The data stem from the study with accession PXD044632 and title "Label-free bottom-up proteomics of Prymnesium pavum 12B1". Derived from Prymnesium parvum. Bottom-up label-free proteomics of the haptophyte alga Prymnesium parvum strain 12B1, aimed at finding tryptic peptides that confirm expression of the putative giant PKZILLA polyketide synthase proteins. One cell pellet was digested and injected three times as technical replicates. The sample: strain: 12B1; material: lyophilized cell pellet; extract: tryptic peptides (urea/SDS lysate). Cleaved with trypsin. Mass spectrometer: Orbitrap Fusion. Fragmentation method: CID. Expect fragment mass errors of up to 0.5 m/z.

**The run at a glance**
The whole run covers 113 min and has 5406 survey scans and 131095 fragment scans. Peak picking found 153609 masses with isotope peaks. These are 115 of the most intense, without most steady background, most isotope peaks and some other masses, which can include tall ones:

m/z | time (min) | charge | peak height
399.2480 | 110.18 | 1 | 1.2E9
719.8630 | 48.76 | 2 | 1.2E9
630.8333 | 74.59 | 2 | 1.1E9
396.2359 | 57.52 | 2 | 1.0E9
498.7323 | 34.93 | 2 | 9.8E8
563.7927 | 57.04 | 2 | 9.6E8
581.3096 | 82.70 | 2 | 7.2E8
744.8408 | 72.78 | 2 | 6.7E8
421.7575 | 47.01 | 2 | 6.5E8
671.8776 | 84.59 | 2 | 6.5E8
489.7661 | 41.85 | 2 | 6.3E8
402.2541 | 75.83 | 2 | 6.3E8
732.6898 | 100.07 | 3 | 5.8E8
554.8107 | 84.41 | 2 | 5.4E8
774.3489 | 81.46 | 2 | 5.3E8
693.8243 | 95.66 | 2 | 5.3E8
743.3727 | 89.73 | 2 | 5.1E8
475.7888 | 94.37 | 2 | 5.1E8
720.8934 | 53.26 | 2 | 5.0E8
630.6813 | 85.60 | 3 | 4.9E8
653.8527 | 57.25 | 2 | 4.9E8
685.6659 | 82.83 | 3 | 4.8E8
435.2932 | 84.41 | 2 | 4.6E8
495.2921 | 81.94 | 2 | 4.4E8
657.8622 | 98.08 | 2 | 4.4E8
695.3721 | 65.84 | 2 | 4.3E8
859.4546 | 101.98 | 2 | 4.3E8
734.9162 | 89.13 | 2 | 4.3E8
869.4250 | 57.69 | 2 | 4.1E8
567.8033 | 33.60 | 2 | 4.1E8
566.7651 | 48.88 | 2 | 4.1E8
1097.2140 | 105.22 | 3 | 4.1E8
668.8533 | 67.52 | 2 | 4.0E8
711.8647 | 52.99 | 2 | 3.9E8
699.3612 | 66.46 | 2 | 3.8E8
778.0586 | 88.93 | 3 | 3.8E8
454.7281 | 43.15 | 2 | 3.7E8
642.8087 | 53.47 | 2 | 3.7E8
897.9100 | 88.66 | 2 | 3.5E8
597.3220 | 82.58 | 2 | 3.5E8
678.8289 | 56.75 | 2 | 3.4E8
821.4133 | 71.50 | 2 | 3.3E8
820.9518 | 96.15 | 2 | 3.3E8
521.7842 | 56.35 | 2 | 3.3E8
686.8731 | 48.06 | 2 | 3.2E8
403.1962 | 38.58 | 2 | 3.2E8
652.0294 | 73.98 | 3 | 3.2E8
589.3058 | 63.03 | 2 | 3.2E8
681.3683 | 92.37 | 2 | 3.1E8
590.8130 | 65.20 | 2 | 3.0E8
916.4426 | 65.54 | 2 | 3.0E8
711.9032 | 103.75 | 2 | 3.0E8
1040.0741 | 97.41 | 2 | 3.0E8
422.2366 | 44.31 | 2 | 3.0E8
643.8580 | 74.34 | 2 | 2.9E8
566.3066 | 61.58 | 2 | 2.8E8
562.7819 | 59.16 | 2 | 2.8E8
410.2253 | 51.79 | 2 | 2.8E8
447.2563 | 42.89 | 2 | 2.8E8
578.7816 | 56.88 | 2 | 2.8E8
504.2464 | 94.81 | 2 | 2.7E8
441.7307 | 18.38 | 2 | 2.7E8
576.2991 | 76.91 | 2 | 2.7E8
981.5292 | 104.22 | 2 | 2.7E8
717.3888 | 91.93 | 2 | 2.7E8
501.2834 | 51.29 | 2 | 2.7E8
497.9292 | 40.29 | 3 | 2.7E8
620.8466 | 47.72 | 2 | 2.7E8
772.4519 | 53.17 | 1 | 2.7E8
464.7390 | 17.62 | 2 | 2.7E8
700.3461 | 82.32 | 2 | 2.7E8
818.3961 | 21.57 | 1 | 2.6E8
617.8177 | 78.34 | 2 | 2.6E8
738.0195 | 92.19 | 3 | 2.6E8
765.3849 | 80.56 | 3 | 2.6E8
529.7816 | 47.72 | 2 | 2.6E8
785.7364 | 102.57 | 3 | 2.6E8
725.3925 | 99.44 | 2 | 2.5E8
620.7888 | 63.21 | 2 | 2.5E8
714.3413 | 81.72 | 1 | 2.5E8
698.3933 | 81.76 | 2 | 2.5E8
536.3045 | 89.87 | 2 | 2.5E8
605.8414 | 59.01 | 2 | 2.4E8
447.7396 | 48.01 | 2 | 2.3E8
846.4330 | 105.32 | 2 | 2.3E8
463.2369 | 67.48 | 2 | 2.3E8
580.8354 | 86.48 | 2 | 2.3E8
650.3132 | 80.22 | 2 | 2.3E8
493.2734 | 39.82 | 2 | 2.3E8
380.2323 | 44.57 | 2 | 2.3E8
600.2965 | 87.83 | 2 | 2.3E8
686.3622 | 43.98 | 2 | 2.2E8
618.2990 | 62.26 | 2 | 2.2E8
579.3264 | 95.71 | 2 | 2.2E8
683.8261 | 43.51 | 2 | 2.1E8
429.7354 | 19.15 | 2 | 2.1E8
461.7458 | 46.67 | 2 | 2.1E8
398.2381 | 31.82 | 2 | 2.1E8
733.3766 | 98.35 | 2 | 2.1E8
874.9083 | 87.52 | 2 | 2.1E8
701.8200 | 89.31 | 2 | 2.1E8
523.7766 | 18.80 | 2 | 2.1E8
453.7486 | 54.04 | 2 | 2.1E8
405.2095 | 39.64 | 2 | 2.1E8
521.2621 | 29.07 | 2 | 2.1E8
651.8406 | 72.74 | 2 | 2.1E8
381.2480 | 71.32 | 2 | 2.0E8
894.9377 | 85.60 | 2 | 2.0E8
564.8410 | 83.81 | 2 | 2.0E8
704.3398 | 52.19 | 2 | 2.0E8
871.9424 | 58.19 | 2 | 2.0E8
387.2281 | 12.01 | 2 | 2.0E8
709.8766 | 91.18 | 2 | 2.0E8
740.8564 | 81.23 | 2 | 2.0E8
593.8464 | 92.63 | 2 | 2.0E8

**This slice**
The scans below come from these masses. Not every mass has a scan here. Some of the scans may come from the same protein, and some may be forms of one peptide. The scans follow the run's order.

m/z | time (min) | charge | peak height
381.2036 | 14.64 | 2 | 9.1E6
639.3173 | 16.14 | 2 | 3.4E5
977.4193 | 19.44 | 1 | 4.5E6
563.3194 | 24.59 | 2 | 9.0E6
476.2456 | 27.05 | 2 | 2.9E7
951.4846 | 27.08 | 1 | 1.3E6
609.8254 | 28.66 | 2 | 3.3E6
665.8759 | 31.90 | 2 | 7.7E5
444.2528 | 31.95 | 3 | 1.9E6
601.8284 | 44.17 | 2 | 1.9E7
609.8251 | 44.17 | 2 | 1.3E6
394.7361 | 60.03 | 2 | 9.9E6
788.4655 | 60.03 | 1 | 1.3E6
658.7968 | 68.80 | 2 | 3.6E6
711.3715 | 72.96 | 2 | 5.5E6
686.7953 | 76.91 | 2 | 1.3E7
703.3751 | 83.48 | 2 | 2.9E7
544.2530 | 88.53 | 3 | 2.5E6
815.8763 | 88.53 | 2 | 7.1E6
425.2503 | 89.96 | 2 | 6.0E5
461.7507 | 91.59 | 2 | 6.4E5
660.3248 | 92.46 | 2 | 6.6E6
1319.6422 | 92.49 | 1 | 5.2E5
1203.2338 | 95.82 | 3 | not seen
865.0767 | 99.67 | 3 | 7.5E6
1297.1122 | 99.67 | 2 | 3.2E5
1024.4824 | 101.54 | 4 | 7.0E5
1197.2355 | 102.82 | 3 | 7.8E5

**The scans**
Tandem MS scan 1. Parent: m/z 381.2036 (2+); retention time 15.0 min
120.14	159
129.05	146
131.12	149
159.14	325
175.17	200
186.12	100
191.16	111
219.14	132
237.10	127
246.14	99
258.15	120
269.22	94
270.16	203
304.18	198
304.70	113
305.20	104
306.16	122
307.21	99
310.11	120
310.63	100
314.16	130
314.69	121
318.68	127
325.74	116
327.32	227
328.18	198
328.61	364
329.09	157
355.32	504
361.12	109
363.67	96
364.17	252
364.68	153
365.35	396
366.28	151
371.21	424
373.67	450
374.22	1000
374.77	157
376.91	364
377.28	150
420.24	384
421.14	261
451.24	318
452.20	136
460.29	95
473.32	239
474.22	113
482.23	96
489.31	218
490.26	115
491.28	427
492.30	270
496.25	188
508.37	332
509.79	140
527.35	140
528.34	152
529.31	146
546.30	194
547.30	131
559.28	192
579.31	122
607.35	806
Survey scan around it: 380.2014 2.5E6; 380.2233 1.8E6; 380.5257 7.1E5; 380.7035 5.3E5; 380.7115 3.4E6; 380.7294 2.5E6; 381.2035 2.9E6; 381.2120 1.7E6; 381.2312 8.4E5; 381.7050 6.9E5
Call: unassigned

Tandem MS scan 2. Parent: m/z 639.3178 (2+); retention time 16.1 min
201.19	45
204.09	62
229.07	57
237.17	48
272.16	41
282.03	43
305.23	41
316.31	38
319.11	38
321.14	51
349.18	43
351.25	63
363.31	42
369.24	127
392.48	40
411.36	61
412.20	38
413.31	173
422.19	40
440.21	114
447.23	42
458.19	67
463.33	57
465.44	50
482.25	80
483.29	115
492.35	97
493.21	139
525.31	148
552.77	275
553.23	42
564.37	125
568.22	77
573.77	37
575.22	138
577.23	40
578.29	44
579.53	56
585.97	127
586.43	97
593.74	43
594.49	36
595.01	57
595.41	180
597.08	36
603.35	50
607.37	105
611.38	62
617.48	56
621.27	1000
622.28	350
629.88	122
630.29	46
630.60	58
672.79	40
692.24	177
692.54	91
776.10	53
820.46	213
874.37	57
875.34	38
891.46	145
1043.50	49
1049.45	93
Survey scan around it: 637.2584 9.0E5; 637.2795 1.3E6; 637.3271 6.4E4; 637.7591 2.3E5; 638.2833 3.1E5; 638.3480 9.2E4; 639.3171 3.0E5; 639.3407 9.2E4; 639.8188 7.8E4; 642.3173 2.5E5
Call: EVSAAQGATASSAK
Confidence in the match: confident, 98%
Annotation: 229.07: b2 | 305.23: y3 | 316.31: b3 | 369.24: b4-H2O | 440.21: b5-H2O | 458.19: b5 | 463.33: y5 | 525.31: y12²⁺ | 564.37: y6 | 568.22: b6-H2O | 575.22: y13²⁺ | 586.43: b6 | 617.48: y7-H2O | 692.24: y8 | 820.46: y9 | 874.37: y10-NH3 | 875.34: y10-NH3 M+1 | 891.46: y10 | 1043.50: b12-NH3 | 1049.45: y12

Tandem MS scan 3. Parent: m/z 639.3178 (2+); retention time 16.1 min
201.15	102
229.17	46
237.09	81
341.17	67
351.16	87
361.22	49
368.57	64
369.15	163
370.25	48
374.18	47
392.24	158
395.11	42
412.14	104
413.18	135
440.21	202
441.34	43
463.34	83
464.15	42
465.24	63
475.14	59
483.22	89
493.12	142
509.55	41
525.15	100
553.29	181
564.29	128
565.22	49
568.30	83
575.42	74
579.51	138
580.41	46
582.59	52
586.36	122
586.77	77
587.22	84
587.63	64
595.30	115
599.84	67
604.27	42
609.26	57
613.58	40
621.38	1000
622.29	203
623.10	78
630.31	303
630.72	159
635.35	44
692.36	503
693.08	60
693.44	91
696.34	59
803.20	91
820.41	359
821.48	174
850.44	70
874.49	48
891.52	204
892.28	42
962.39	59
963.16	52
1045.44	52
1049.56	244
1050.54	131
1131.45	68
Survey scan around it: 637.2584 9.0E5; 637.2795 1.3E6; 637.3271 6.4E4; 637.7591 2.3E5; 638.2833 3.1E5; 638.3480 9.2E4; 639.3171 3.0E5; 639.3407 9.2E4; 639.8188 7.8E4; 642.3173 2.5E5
Same precursor as scan 2 and at about the same time. Recurring here: that scan's b2, b6, y5, y6, y8, y9, y10 and y12.
Call: EVSAAQGATASSAK
Confidence in the match: confident, 99%
Annotation: 201.15: a2 or y2-NH3 | 229.17: b2 | 369.15: b4-H2O | 370.25: b4-H2O M+1 | 374.18: y4-H2O | 392.24: y4 | 440.21: b5-H2O | 441.34: b5-H2O M+1 | 463.34: y5 | 564.29: y6 | 565.22: y6 M+1 | 568.30: b6-H2O | 586.36: b6 | 630.31: precursor-H2O²⁺ | 635.35: y7 | 692.36: y8 | 696.34: b8-H2O | 820.41: y9 | 821.48: y9 M+1 | 874.49: y10-NH3 | 891.52: y10 | 1049.56: y12 | 1050.54: y12 M+1

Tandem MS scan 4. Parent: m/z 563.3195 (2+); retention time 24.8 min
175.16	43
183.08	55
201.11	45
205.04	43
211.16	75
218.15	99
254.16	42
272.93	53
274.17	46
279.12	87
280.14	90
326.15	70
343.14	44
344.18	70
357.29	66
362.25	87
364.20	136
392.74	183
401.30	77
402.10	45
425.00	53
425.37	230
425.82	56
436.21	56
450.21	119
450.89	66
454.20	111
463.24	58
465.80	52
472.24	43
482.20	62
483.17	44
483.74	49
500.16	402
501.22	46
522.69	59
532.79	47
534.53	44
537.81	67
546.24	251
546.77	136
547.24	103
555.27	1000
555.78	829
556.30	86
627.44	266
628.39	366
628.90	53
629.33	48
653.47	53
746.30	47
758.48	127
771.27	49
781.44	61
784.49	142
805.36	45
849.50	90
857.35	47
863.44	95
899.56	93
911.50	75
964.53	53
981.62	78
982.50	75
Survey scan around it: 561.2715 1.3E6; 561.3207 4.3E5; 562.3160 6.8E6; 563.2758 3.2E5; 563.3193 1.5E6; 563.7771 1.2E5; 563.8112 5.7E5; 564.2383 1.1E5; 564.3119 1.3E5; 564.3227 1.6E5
Call: unknown

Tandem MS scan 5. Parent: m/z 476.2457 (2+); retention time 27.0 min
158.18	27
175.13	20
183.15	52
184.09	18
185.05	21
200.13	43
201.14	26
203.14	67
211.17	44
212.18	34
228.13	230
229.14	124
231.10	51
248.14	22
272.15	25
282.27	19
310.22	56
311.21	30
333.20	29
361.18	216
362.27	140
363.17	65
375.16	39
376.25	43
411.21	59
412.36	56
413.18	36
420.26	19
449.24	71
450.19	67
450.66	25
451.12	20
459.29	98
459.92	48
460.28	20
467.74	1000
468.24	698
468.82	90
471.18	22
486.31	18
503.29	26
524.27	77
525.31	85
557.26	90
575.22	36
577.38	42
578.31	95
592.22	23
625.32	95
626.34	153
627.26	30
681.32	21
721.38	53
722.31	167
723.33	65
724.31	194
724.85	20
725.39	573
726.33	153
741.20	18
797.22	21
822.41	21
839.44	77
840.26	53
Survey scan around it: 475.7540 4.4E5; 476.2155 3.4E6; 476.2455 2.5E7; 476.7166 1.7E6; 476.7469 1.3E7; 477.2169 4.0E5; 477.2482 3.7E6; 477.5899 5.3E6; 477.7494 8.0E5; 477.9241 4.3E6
Call: INFQSNTK
Confidence in the match: confident, 99%
Annotation: 200.13: a2 | 211.17: b2-NH3 | 228.13: b2 | 231.10: y2-NH3 | 248.14: y2 | 375.16: b3 | 449.24: y4 | 503.29: b4 | 577.38: y5 | 724.31: y6

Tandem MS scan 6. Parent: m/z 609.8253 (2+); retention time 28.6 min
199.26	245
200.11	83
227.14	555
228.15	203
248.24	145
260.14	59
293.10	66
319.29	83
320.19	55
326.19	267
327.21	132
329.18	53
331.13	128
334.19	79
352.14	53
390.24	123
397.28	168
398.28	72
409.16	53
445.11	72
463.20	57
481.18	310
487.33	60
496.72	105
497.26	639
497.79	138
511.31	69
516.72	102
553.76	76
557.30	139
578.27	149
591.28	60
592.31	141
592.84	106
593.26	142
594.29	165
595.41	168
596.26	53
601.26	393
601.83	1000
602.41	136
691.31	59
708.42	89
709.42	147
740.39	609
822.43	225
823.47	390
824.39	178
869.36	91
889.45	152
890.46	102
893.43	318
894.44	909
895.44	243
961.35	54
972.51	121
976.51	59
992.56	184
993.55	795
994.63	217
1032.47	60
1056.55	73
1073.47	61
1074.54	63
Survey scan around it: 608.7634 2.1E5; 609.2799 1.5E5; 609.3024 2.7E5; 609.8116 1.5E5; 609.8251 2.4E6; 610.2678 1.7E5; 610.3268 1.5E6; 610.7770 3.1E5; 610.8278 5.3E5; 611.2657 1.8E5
Call: ILVANNGM[Oxidation]AATK
Confidence in the match: confident, 99%
Annotation: 199.26: a2 | 227.14: b2 | 248.24: y2 | 319.29: y3 | 326.19: b3 | 390.24: y4 | 397.28: b4 | 496.72: y10²⁺ | 511.31: b5 | 594.29: y6 | 601.26: precursor-H2O²⁺ | 691.31: y7-NH3 | 708.42: y7 | 822.43: y8 | 893.43: y9 | 992.56: y10

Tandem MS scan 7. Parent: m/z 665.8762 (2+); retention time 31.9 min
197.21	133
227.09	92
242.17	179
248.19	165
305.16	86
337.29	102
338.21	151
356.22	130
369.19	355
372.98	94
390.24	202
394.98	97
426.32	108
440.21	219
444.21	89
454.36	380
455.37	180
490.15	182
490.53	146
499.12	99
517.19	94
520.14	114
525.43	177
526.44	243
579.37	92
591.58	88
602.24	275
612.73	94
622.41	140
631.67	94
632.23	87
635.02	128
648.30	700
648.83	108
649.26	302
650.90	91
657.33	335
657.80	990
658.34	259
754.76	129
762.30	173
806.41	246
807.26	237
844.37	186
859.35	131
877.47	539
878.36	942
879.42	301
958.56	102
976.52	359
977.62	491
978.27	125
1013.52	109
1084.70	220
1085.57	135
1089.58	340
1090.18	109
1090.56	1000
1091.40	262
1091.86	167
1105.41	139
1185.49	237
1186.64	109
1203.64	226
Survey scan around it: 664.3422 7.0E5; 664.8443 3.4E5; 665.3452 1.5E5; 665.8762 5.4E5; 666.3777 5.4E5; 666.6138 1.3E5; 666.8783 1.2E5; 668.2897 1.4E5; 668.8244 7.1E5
Call: KILVANNGMAATK
Confidence in the match: confident, 99%
Annotation: 242.17: b2 | 248.19: y2 | 337.29: b3-H2O | 338.21: b3-NH3 | 390.24: y4 | 426.32: a4 | 454.36: b4 | 525.43: b5 | 622.41: b6-NH3 | 657.33: precursor-H2O²⁺ | 657.80: precursor-NH3²⁺ | 806.41: y8 | 877.47: y9 | 976.52: y10 | 1089.58: y11

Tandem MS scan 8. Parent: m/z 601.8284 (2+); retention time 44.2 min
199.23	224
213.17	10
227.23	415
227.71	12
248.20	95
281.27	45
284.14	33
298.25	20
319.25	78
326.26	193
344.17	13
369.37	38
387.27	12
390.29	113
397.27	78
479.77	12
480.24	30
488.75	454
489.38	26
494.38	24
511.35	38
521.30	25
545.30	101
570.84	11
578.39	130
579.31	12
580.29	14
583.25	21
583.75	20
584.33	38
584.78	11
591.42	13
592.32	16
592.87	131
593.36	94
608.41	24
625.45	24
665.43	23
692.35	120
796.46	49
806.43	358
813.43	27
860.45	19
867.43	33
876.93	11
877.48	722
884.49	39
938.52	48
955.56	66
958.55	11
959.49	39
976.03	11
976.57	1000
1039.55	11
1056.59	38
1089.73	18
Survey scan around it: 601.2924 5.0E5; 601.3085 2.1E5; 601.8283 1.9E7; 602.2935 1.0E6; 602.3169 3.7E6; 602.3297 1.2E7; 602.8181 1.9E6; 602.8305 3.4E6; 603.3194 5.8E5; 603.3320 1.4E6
Relative to scan 6, this peptide measures about 15.99 Da lighter. Shared peaks include that scan's b2, b3, b4, b5, y2, y3 and y4. Shifted by that mass: that scan's y6 to 578.39, y7 to 692.35, y8 to 806.43, y9 to 877.48, y10 to 976.57.
Call: ILVANNGMAATK
Confidence in the match: confident, 99%
Annotation: 199.23: a2 | 227.23: b2 | 248.20: y2 | 298.25: a3 | 319.25: y3 | 326.26: b3 | 369.37: a4 | 390.29: y4 | 397.27: b4 | 488.75: y10²⁺ | 494.38: b5-NH3 | 511.35: b5 | 521.30: y5 | 545.30: y11²⁺ | 578.39: y6 | 579.31: y6 M+1 | 592.87: precursor-H2O²⁺ | 608.41: b6-NH3 | 625.45: b6 | 665.43: b7-NH3 | 692.35: y7 | 796.46: b8-NH3 | 806.43: y8 | 813.43: b8 | 867.43: b9-NH3 | 877.48: y9 | 884.49: b9 | 938.52: b10-NH3 | 955.56: b10 | 958.55: y10-H2O | 959.49: y10-NH3 | 976.57: y10 | 1056.59: b11

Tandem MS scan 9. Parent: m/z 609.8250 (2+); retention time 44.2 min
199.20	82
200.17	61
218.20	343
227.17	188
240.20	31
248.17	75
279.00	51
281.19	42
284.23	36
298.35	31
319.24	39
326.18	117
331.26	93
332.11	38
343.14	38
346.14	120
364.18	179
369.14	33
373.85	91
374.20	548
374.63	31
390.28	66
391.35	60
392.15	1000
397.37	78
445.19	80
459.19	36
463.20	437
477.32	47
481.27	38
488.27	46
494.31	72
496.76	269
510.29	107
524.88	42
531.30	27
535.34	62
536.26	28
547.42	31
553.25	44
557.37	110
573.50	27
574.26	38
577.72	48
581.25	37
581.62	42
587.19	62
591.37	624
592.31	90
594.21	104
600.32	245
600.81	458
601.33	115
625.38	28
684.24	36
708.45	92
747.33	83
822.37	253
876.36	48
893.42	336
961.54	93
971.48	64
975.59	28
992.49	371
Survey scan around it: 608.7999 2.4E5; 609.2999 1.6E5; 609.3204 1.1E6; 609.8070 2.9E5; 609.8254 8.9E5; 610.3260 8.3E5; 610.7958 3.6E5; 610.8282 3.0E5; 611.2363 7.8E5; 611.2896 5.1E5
The same precursor as scan 6, but 16 min later. Shared peaks include scan 6's y3, y4, y6, y7, y8, y9, y10 and y10²⁺.
Call: ILVANNGM[Oxidation]AATK
Confidence in the match: confident, 99%
Annotation: 199.20: a2 | 227.17: b2 | 248.17: y2 | 298.35: a3 | 319.24: y3 | 326.18: b3 | 390.28: y4 | 397.37: b4 | 494.31: b5-NH3 | 496.76: y10²⁺ | 553.25: y11²⁺ | 594.21: y6 | 600.81: precursor-H2O²⁺ | 625.38: b6 | 708.45: y7 | 822.37: y8 | 876.36: y9-NH3 | 893.42: y9 | 971.48: b10 | 992.49: y10

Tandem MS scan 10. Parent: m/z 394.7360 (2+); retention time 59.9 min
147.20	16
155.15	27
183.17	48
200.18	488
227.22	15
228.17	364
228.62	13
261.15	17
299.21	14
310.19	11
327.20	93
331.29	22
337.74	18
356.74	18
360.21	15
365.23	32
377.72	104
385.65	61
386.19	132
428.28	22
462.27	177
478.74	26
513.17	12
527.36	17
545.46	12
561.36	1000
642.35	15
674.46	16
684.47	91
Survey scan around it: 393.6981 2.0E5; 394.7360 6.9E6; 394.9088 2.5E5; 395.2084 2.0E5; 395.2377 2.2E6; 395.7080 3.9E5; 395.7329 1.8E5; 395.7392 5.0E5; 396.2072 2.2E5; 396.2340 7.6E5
Call: NLVMALK
Confidence in the match: confident, 99%
Annotation: 200.18: a2 | 228.17: b2 | 327.20: b3 | 331.29: y3 | 385.65: precursor-H2O²⁺ | 462.27: y4 | 561.36: y5 | 642.35: b6

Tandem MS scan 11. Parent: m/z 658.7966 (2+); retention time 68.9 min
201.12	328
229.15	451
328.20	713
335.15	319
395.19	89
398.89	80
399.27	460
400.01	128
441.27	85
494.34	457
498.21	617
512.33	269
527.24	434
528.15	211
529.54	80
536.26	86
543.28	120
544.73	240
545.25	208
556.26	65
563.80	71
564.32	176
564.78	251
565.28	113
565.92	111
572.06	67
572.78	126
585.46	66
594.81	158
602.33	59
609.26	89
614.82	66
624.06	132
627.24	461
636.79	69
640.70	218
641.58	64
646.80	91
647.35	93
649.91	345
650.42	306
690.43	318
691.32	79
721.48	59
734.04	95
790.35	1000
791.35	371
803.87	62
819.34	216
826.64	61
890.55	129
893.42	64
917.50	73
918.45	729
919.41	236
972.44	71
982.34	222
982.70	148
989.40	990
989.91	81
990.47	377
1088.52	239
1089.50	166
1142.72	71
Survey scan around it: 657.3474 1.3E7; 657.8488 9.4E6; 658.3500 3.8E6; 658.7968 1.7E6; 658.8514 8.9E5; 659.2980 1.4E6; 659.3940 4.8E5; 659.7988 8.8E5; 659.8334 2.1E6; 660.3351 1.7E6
Call: DIVAQYEYC[Carbamidomethyl]R
Confidence in the match: confident, 99%
Annotation: 201.12: a2 | 229.15: b2 | 328.20: b3 | 335.15: y2 | 399.27: b4 | 498.21: y3 | 527.24: b5 | 544.73: y8²⁺ | 609.26: y4-H2O | 627.24: y4 | 649.91: precursor-H2O²⁺ | 690.43: b6 | 691.32: b6 M+1 | 790.35: y5 | 791.35: y5 M+1 | 819.34: b7 | 918.45: y6 | 919.41: y6 M+1 | 972.44: y7-NH3 | 982.34: b8 | 989.40: y7 | 1088.52: y8 | 1089.50: y8 M+1

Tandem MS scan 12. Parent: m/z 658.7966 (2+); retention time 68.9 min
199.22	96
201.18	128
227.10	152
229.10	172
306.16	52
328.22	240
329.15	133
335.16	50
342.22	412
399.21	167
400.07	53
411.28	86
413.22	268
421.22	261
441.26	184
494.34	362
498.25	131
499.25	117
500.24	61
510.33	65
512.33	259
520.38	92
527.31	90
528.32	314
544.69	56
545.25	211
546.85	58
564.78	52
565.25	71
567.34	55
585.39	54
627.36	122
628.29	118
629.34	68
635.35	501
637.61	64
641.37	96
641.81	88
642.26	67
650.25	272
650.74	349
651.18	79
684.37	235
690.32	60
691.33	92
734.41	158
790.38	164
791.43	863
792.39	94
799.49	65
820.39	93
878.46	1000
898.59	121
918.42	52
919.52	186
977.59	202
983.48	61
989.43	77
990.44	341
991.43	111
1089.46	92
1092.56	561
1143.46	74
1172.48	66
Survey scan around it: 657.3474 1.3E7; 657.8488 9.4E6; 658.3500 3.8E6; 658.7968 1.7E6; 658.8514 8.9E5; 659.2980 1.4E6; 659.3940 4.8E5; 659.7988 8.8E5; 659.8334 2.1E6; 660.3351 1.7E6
Same precursor as scan 11 and at about the same time. The peaks in common include that scan's b6, y2, y3, y4, y5, y6, y7 and y8²⁺.
Call: DIVAQYEYC[Carbamidomethyl]R
Confidence in the match: probable, 90%
Annotation: 201.18: a2 | 229.10: b2 | 328.22: b3 | 335.16: y2 | 399.21: b4 | 400.07: b4 M+1 | 498.25: y3 | 510.33: b5-NH3 | 527.31: b5 | 544.69: y8²⁺ | 627.36: y4 | 650.74: precursor-NH3²⁺ | 690.32: b6 | 790.38: y5 | 918.42: y6 | 989.43: y7

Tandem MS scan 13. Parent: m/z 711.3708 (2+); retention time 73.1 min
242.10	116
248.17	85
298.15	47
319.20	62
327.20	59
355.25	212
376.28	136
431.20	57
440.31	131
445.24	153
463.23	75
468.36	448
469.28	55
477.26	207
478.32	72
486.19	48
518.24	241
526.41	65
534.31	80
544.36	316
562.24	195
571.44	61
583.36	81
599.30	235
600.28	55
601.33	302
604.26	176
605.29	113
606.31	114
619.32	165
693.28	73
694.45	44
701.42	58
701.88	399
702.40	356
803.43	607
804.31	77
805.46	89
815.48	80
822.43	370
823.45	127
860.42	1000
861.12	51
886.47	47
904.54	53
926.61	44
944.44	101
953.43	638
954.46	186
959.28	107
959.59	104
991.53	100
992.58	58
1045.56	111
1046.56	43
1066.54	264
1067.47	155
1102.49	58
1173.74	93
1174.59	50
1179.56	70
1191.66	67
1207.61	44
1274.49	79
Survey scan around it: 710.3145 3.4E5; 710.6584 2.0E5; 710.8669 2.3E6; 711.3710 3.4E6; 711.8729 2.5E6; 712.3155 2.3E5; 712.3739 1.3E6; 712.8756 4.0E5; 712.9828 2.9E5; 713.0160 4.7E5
Call: TITFVGPTSPVM[Oxidation]R
Confidence in the match: probable, 90%
Annotation: 298.15: b3-H2O | 445.24: b4-H2O | 463.23: b4 | 518.24: y4 | 534.31: a5 | 544.36: b5-H2O | 562.24: b5 | 601.33: b6-H2O | 604.26: y11²⁺ | 605.29: y5 | 619.32: b6 | 701.88: precursor-H2O²⁺ | 803.43: y7 | 804.31: y7 M+1 | 860.42: y8 | 886.47: b9-H2O | 904.54: b9 | 959.59: y9 | 1207.61: y11

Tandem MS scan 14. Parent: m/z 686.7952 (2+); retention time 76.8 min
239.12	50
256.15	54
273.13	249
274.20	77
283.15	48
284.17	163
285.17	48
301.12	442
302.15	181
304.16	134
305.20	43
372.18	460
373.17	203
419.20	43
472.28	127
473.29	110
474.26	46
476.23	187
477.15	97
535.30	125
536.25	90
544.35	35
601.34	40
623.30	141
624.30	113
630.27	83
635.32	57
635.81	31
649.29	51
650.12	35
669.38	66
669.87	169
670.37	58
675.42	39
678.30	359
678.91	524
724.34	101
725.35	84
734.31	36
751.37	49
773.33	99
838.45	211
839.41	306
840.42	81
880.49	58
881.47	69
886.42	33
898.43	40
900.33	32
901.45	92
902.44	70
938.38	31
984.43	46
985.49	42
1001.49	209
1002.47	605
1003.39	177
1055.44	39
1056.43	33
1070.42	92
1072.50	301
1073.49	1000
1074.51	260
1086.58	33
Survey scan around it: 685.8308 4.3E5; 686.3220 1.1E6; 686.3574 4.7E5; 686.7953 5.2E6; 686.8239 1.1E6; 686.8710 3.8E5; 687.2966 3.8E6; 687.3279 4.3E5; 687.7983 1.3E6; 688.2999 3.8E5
Call: NWAYNTFGDER
Confidence in the match: confident, 99%
Annotation: 273.13: a2 | 283.15: b2-H2O | 284.17: b2-NH3 | 301.12: b2 | 304.16: y2 | 372.18: b3 | 419.20: y3 | 476.23: y4 | 535.30: b4 | 623.30: y5 | 630.27: y10²⁺ | 649.29: b5 | 724.34: y6 | 838.45: y7 | 880.49: b7-NH3 | 984.43: y8-NH3 | 1001.49: y8 | 1055.44: y9-NH3 | 1056.43: y9-NH3 M+1 | 1072.50: y9

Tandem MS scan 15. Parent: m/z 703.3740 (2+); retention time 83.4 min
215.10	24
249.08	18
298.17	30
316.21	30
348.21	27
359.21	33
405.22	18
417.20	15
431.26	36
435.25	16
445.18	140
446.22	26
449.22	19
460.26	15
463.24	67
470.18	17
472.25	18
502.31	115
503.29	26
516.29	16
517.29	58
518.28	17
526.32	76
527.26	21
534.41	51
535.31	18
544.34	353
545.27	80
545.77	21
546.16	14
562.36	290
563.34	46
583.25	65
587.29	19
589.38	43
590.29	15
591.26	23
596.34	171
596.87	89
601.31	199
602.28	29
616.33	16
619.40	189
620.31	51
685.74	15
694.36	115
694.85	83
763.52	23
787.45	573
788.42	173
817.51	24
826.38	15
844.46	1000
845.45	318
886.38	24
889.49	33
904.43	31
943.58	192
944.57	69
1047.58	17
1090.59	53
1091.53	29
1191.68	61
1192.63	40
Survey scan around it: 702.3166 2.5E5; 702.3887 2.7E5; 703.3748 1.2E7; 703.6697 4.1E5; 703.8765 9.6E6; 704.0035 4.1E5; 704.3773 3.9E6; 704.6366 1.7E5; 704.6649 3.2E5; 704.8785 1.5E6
Compared with scan 13, this peptide measures about 15.99 Da lighter. The peaks in common include scan 13's b4, b5, b6 and b9. Shifted by that mass: that scan's y4 to 502.31, y5 to 589.38, y7 to 787.45, y8 to 844.46, y9 to 943.58.
Call: TITFVGPTSPVMR
Confidence in the match: confident, 99%
Annotation: 215.10: b2 | 298.17: b3-H2O | 316.21: b3 | 405.22: y3 | 445.18: b4-H2O | 463.24: b4 | 502.31: y4 | 503.29: y4 M+1 | 534.41: a5 | 544.34: b5-H2O | 545.27: b5-H2O M+1 | 545.77: y10²⁺ | 562.36: b5 | 563.34: b5 M+1 | 589.38: y5 | 590.29: y5 M+1 | 596.34: y11²⁺ | 601.31: b6-H2O | 602.28: b6-H2O M+1 | 619.40: b6 | 620.31: b6 M+1 | 694.36: precursor-H2O²⁺ | 787.45: y7 | 788.42: y7 M+1 | 817.51: b8 | 844.46: y8 | 845.45: y8 M+1 | 904.43: b9 | 943.58: y9 | 944.57: y9 M+1 | 1090.59: y10 | 1091.53: y10 M+1 | 1191.68: y11 | 1192.63: y11 M+1

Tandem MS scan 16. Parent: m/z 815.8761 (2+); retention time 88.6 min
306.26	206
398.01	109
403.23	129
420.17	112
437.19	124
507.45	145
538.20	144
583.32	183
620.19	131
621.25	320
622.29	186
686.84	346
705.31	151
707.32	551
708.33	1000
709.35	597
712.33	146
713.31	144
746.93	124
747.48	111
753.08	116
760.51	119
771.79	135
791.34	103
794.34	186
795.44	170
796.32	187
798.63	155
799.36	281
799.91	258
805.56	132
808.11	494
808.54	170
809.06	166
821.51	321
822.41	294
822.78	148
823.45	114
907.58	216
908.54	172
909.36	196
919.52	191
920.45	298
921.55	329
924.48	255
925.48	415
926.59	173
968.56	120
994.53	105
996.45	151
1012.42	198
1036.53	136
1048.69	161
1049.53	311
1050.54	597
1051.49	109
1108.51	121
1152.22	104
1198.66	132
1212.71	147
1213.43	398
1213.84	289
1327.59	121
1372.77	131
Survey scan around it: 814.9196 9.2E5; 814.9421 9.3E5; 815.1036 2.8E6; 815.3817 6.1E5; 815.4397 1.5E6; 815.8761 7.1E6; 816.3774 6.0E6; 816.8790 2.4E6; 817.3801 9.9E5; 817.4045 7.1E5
Call: YANAYEVLSNAEMR
Confidence in the match: probable, 90%
Annotation: 306.26: y2 | 403.23: b4-NH3 | 420.17: b4 | 583.32: b5 | 620.19: y5 | 707.32: y6 | 712.33: b6 | 794.34: b7-NH3 | 919.52: y8 | 924.48: b8 | 994.53: b9-NH3 | 1048.69: y9 | 1108.51: b10-NH3

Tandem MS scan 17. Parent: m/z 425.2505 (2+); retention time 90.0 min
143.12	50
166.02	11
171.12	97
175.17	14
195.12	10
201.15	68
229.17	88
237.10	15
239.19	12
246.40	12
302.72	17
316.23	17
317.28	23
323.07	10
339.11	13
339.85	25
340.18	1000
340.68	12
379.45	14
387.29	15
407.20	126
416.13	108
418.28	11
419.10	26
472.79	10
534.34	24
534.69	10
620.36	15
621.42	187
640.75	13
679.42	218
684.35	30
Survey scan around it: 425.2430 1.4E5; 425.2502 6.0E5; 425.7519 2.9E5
Call: none found

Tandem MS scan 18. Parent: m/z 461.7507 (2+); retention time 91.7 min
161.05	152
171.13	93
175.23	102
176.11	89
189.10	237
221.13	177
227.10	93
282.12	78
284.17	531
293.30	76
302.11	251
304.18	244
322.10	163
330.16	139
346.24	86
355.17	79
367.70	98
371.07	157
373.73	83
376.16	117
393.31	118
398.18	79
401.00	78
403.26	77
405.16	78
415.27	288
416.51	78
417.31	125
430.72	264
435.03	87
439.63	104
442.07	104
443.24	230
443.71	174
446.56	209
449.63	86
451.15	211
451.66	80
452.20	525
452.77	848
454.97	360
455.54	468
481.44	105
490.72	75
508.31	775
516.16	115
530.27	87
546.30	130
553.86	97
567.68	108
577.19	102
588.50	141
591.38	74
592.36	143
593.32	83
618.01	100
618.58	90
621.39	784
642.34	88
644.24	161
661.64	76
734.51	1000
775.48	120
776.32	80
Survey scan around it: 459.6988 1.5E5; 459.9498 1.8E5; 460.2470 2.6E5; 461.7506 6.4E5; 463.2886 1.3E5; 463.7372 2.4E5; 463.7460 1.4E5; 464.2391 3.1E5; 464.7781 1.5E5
Call: TSLLDAFR
Confidence in the match: confident, 99%
Annotation: 161.05: a2 | 171.13: b2-H2O | 175.23: y1 | 189.10: b2 | 284.17: b3-H2O | 302.11: b3 | 304.18: y2-H2O | 322.10: y2 | 367.70: y6²⁺ | 376.16: y3-NH3 | 393.31: y3 | 415.27: b4 | 452.77: precursor-H2O²⁺ | 508.31: y4 | 530.27: b5 | 621.39: y5 | 734.51: y6

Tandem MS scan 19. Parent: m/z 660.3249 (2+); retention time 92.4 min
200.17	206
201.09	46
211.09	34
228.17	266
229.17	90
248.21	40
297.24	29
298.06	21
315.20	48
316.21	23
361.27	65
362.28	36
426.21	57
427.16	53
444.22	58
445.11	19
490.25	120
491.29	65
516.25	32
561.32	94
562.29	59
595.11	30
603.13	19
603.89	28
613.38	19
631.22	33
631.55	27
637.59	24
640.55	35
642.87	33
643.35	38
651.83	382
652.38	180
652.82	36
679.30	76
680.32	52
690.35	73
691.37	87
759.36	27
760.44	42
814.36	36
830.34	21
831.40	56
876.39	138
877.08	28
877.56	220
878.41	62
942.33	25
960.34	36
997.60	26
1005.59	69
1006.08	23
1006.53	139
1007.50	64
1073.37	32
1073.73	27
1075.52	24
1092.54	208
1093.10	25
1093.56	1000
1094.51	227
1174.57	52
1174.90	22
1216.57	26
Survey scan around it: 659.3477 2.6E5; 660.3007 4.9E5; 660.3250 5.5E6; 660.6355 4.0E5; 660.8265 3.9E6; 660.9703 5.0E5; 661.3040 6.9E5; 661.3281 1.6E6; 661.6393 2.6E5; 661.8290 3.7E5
Call: NLSEWEAELTK
Confidence in the match: confident, 99%
Annotation: 200.17: a2 | 211.09: b2-NH3 | 228.17: b2 | 248.21: y2 | 297.24: b3-H2O | 315.20: b3 | 361.27: y3 | 426.21: b4-H2O | 444.22: b4 | 445.11: b4 M+1 | 490.25: y4 | 561.32: y5 | 613.38: b5-NH3 | 690.35: y6 | 759.36: b6 | 830.34: b7 | 876.39: y7 | 942.33: b8-NH3 | 1005.59: y8 | 1075.52: y9-NH3 | 1092.54: y9

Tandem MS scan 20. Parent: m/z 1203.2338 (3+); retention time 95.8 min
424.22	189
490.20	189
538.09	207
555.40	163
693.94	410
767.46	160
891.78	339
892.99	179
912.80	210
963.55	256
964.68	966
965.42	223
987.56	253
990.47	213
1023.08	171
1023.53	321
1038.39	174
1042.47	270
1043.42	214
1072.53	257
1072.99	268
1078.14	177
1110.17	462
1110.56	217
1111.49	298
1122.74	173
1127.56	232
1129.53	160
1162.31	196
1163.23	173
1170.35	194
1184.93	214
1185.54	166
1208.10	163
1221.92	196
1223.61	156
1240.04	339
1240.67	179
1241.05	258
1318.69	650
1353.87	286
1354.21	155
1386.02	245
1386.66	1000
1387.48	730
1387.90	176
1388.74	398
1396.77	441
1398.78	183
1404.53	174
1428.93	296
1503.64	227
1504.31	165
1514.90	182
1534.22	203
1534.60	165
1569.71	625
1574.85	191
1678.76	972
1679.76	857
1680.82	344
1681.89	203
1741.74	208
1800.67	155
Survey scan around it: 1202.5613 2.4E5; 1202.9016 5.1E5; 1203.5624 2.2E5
Call: IGANLMAQTAGVSTM[Oxidation]PWN[Deamidated]GDGMTATLDKDGNVPQK as its M+1 isotope
Confidence in the match: possible, 55%
Competing matches: IGANLMAQTAGVSTM[Oxidation]PWNGDGMTATLDKDGNVPQK as its M+2 isotope - unlikely, 30%
Either deamidation, or the instrument picked a heavier isotope.
Annotation for the first candidate: 693.94: y13²⁺ | 1072.99: y20²⁺ | 1110.56: b12-NH3 | 1111.49: b22²⁺ | 1122.74: y32³⁺ | 1127.56: b12 | 1240.67: y23²⁺ | 1318.69: y25²⁺ | 1354.21: y26²⁺ | 1386.66: y13 | 1387.48: y13 M+1 | 1404.53: y27²⁺ | 1504.31: y29²⁺ | 1569.71: y30²⁺ | 1574.85: y15

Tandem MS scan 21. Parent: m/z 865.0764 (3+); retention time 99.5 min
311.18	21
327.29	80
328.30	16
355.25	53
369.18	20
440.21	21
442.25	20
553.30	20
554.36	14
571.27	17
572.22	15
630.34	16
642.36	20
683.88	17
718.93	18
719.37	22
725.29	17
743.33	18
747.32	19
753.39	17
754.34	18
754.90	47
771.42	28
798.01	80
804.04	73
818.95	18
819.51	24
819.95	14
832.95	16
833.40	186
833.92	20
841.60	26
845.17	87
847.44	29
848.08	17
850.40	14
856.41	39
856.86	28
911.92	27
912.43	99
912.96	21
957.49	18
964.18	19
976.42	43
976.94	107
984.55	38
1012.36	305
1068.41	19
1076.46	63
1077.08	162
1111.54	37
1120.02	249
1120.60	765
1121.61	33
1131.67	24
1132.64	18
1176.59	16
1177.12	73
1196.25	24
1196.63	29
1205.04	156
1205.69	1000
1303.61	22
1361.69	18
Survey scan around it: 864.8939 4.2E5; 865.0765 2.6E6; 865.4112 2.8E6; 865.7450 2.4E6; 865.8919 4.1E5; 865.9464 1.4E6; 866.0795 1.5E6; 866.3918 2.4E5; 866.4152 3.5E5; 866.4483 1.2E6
Call: AIGLSEAEWEAAEEQEKEDFIAK
Confidence in the match: confident, 99%
Annotation: 327.29: a4 | 355.25: b4 | 771.42: b8 | 804.04: y21³⁺ | 833.40: y7-NH3 | 841.60: y22³⁺ | 912.43: y15²⁺ | 976.94: y16²⁺ | 1012.36: y17²⁺ | 1076.46: y18²⁺ | 1120.02: y19²⁺ | 1196.25: y21-H2O²⁺ | 1205.04: y21²⁺

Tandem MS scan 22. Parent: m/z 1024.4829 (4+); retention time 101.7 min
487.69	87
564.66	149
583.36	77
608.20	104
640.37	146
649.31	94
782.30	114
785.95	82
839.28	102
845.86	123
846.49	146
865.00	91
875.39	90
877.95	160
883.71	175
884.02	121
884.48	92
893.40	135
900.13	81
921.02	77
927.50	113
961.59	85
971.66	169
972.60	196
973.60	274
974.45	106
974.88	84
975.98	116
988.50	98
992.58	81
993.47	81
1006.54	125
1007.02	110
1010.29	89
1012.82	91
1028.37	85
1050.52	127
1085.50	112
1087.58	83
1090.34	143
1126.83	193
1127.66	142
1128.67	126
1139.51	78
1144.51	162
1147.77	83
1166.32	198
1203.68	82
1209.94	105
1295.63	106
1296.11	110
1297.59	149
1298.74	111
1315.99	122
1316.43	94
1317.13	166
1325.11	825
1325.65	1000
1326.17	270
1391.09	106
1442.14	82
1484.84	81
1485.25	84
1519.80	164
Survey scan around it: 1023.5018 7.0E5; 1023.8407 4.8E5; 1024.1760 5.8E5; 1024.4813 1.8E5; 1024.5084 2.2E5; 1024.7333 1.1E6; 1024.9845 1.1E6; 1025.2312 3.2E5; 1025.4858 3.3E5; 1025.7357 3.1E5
Call: IGANLMAQTAGVSTMPWNGDGMTATLDKDGNVPQKDFDK
Confidence in the match: probable, 90%
Annotation: 583.36: b6-NH3 | 884.02: y24³⁺ | 971.66: b10 | 1126.83: y21²⁺ | 1147.77: y10 | 1166.32: y33³⁺ | 1209.94: y34³⁺ | 1295.63: b26²⁺ | 1325.11: y24²⁺ | 1391.09: y25²⁺ or y12 | 1484.84: y27²⁺

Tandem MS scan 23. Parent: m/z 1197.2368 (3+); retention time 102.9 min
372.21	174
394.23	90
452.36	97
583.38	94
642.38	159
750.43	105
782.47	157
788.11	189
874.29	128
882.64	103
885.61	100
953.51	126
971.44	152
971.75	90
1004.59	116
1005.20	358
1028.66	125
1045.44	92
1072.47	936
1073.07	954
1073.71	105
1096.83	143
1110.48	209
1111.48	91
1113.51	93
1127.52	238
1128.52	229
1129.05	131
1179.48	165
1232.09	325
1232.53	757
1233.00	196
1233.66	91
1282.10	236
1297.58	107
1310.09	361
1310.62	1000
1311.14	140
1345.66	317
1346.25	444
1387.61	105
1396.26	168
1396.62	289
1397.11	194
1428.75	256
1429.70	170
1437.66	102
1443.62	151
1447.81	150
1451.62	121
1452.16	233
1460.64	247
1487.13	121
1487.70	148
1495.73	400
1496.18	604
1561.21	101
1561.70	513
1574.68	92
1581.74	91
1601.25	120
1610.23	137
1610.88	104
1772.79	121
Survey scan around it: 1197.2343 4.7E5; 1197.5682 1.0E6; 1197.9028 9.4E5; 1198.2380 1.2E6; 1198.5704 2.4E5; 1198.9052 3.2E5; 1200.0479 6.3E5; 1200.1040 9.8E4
Compared with scan 22, this peptide measures about 505.21 Da lighter. The peaks in common include that scan's b10. Shifted by that mass, divided by the ion's charge: that scan's y10 to 642.38 (y6 here), y24²⁺ to 1072.47 (y20²⁺ here), y27²⁺ to 1232.53 (y23²⁺ here).
Call: IGANLMAQTAGVSTMPWNGDGMTATLDKDGNVPQK
Confidence in the match: probable, 90%
Annotation: 372.21: y3 | 583.38: b6-NH3 or y17³⁺ | 642.38: y6 | 782.47: b8-NH3 | 788.11: y15²⁺ | 885.61: y8 | 953.51: b10-H2O | 971.44: b10 | 1028.66: b11 | 1072.47: y20²⁺ | 1110.48: b12-NH3 | 1111.48: b12-NH3 M+1 | 1113.51: y10 | 1127.52: b12 | 1129.05: y21-H2O²⁺ | 1179.48: b24-H2O²⁺ or y22-H2O²⁺ | 1232.53: y23²⁺ | 1282.10: y24²⁺ | 1297.58: b14-H2O | 1310.09: y25²⁺ | 1345.66: y26²⁺ | 1396.62: y27²⁺ | 1428.75: b15-H2O | 1460.64: y28²⁺ | 1496.18: y29²⁺ | 1561.70: y30²⁺ | 1574.68: y15 | 1610.23: b32²⁺

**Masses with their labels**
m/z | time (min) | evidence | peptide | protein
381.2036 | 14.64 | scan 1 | unlabelled | -
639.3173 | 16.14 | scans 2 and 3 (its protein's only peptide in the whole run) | EVSAAQGATASSAK | Pectinesterase inhibitor domain-containing protein (A0AB34IX58) (rests on one peptide)
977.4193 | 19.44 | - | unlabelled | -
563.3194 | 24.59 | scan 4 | unlabelled | -
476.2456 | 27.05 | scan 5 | INFQSNTK | Acetyl-CoA carboxylase (A0AB34IBJ9)
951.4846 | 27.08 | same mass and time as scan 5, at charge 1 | INFQSNTK | Acetyl-CoA carboxylase (A0AB34IBJ9)
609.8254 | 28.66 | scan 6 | ILVANNGM[Oxidation]AATK | Acetyl-CoA carboxylase (A0AB34IBJ9)
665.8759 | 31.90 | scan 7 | KILVANNGMAATK | Acetyl-CoA carboxylase (A0AB34IBJ9)
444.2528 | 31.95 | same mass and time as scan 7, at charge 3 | KILVANNGMAATK | Acetyl-CoA carboxylase (A0AB34IBJ9)
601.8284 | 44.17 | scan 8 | ILVANNGMAATK | Acetyl-CoA carboxylase (A0AB34IBJ9)
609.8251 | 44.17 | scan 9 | ILVANNGM[Oxidation]AATK | Acetyl-CoA carboxylase (A0AB34IBJ9)
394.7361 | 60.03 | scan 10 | NLVMALK | Acetyl-CoA carboxylase (A0AB34IBJ9)
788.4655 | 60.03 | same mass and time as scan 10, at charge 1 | NLVMALK | Acetyl-CoA carboxylase (A0AB34IBJ9)
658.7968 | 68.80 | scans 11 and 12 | DIVAQYEYC[Carbamidomethyl]R | J domain-containing protein (A0AB34IDJ8)
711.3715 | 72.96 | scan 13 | TITFVGPTSPVM[Oxidation]R | Acetyl-CoA carboxylase (A0AB34IBJ9)
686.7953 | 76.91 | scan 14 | NWAYNTFGDER | Acetyl-CoA carboxylase (A0AB34IBJ9)
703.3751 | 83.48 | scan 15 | TITFVGPTSPVMR | Acetyl-CoA carboxylase (A0AB34IBJ9)
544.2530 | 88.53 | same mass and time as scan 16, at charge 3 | YANAYEVLSNAEMR | J domain-containing protein (A0AB34IDJ8)
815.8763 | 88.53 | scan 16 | YANAYEVLSNAEMR | J domain-containing protein (A0AB34IDJ8)
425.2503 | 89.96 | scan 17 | unlabelled | -
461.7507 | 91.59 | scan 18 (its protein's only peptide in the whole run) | TSLLDAFR | Translation initiation factor IF-2, mitochondrial (A0AB34JRR8) (rests on one peptide)
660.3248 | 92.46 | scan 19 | NLSEWEAELTK | J domain-containing protein (A0AB34IDJ8)
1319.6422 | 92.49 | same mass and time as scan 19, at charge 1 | NLSEWEAELTK | J domain-containing protein (A0AB34IDJ8)
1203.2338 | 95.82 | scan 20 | IGANLMAQTAGVSTM[Oxidation]PWN[Deamidated]GDGMTATLDKDGNVPQK as its M+1 isotope (uncertain) | Acetyl-CoA carboxylase (A0AB34IBJ9)
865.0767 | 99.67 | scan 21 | AIGLSEAEWEAAEEQEKEDFIAK | J domain-containing protein (A0AB34IDJ8)
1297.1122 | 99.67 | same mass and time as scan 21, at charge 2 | AIGLSEAEWEAAEEQEKEDFIAK | J domain-containing protein (A0AB34IDJ8)
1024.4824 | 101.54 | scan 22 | IGANLMAQTAGVSTMPWNGDGMTATLDKDGNVPQKDFDK | Acetyl-CoA carboxylase (A0AB34IBJ9)
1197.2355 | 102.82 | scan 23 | IGANLMAQTAGVSTMPWNGDGMTATLDKDGNVPQK | Acetyl-CoA carboxylase (A0AB34IBJ9)

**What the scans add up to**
- Scans 5, 6, 7, 8, 9, 10, 13, 14, 15, 20, 22 and 23: 8 peptides of Acetyl-CoA carboxylase (AB1Y20_014521, A0AB34IBJ9). These scans cover residues 86-98, 105-115, 198-210, 216-254, 496-503 and 540-546 of its 2184 residues.
- Scans 11, 12, 16, 19 and 21: 4 peptides of J domain-containing protein (AB1Y20_016849, A0AB34IDJ8). These scans cover residues 37-46, 93-106, 284-306 and 313-323 of its 353 residues.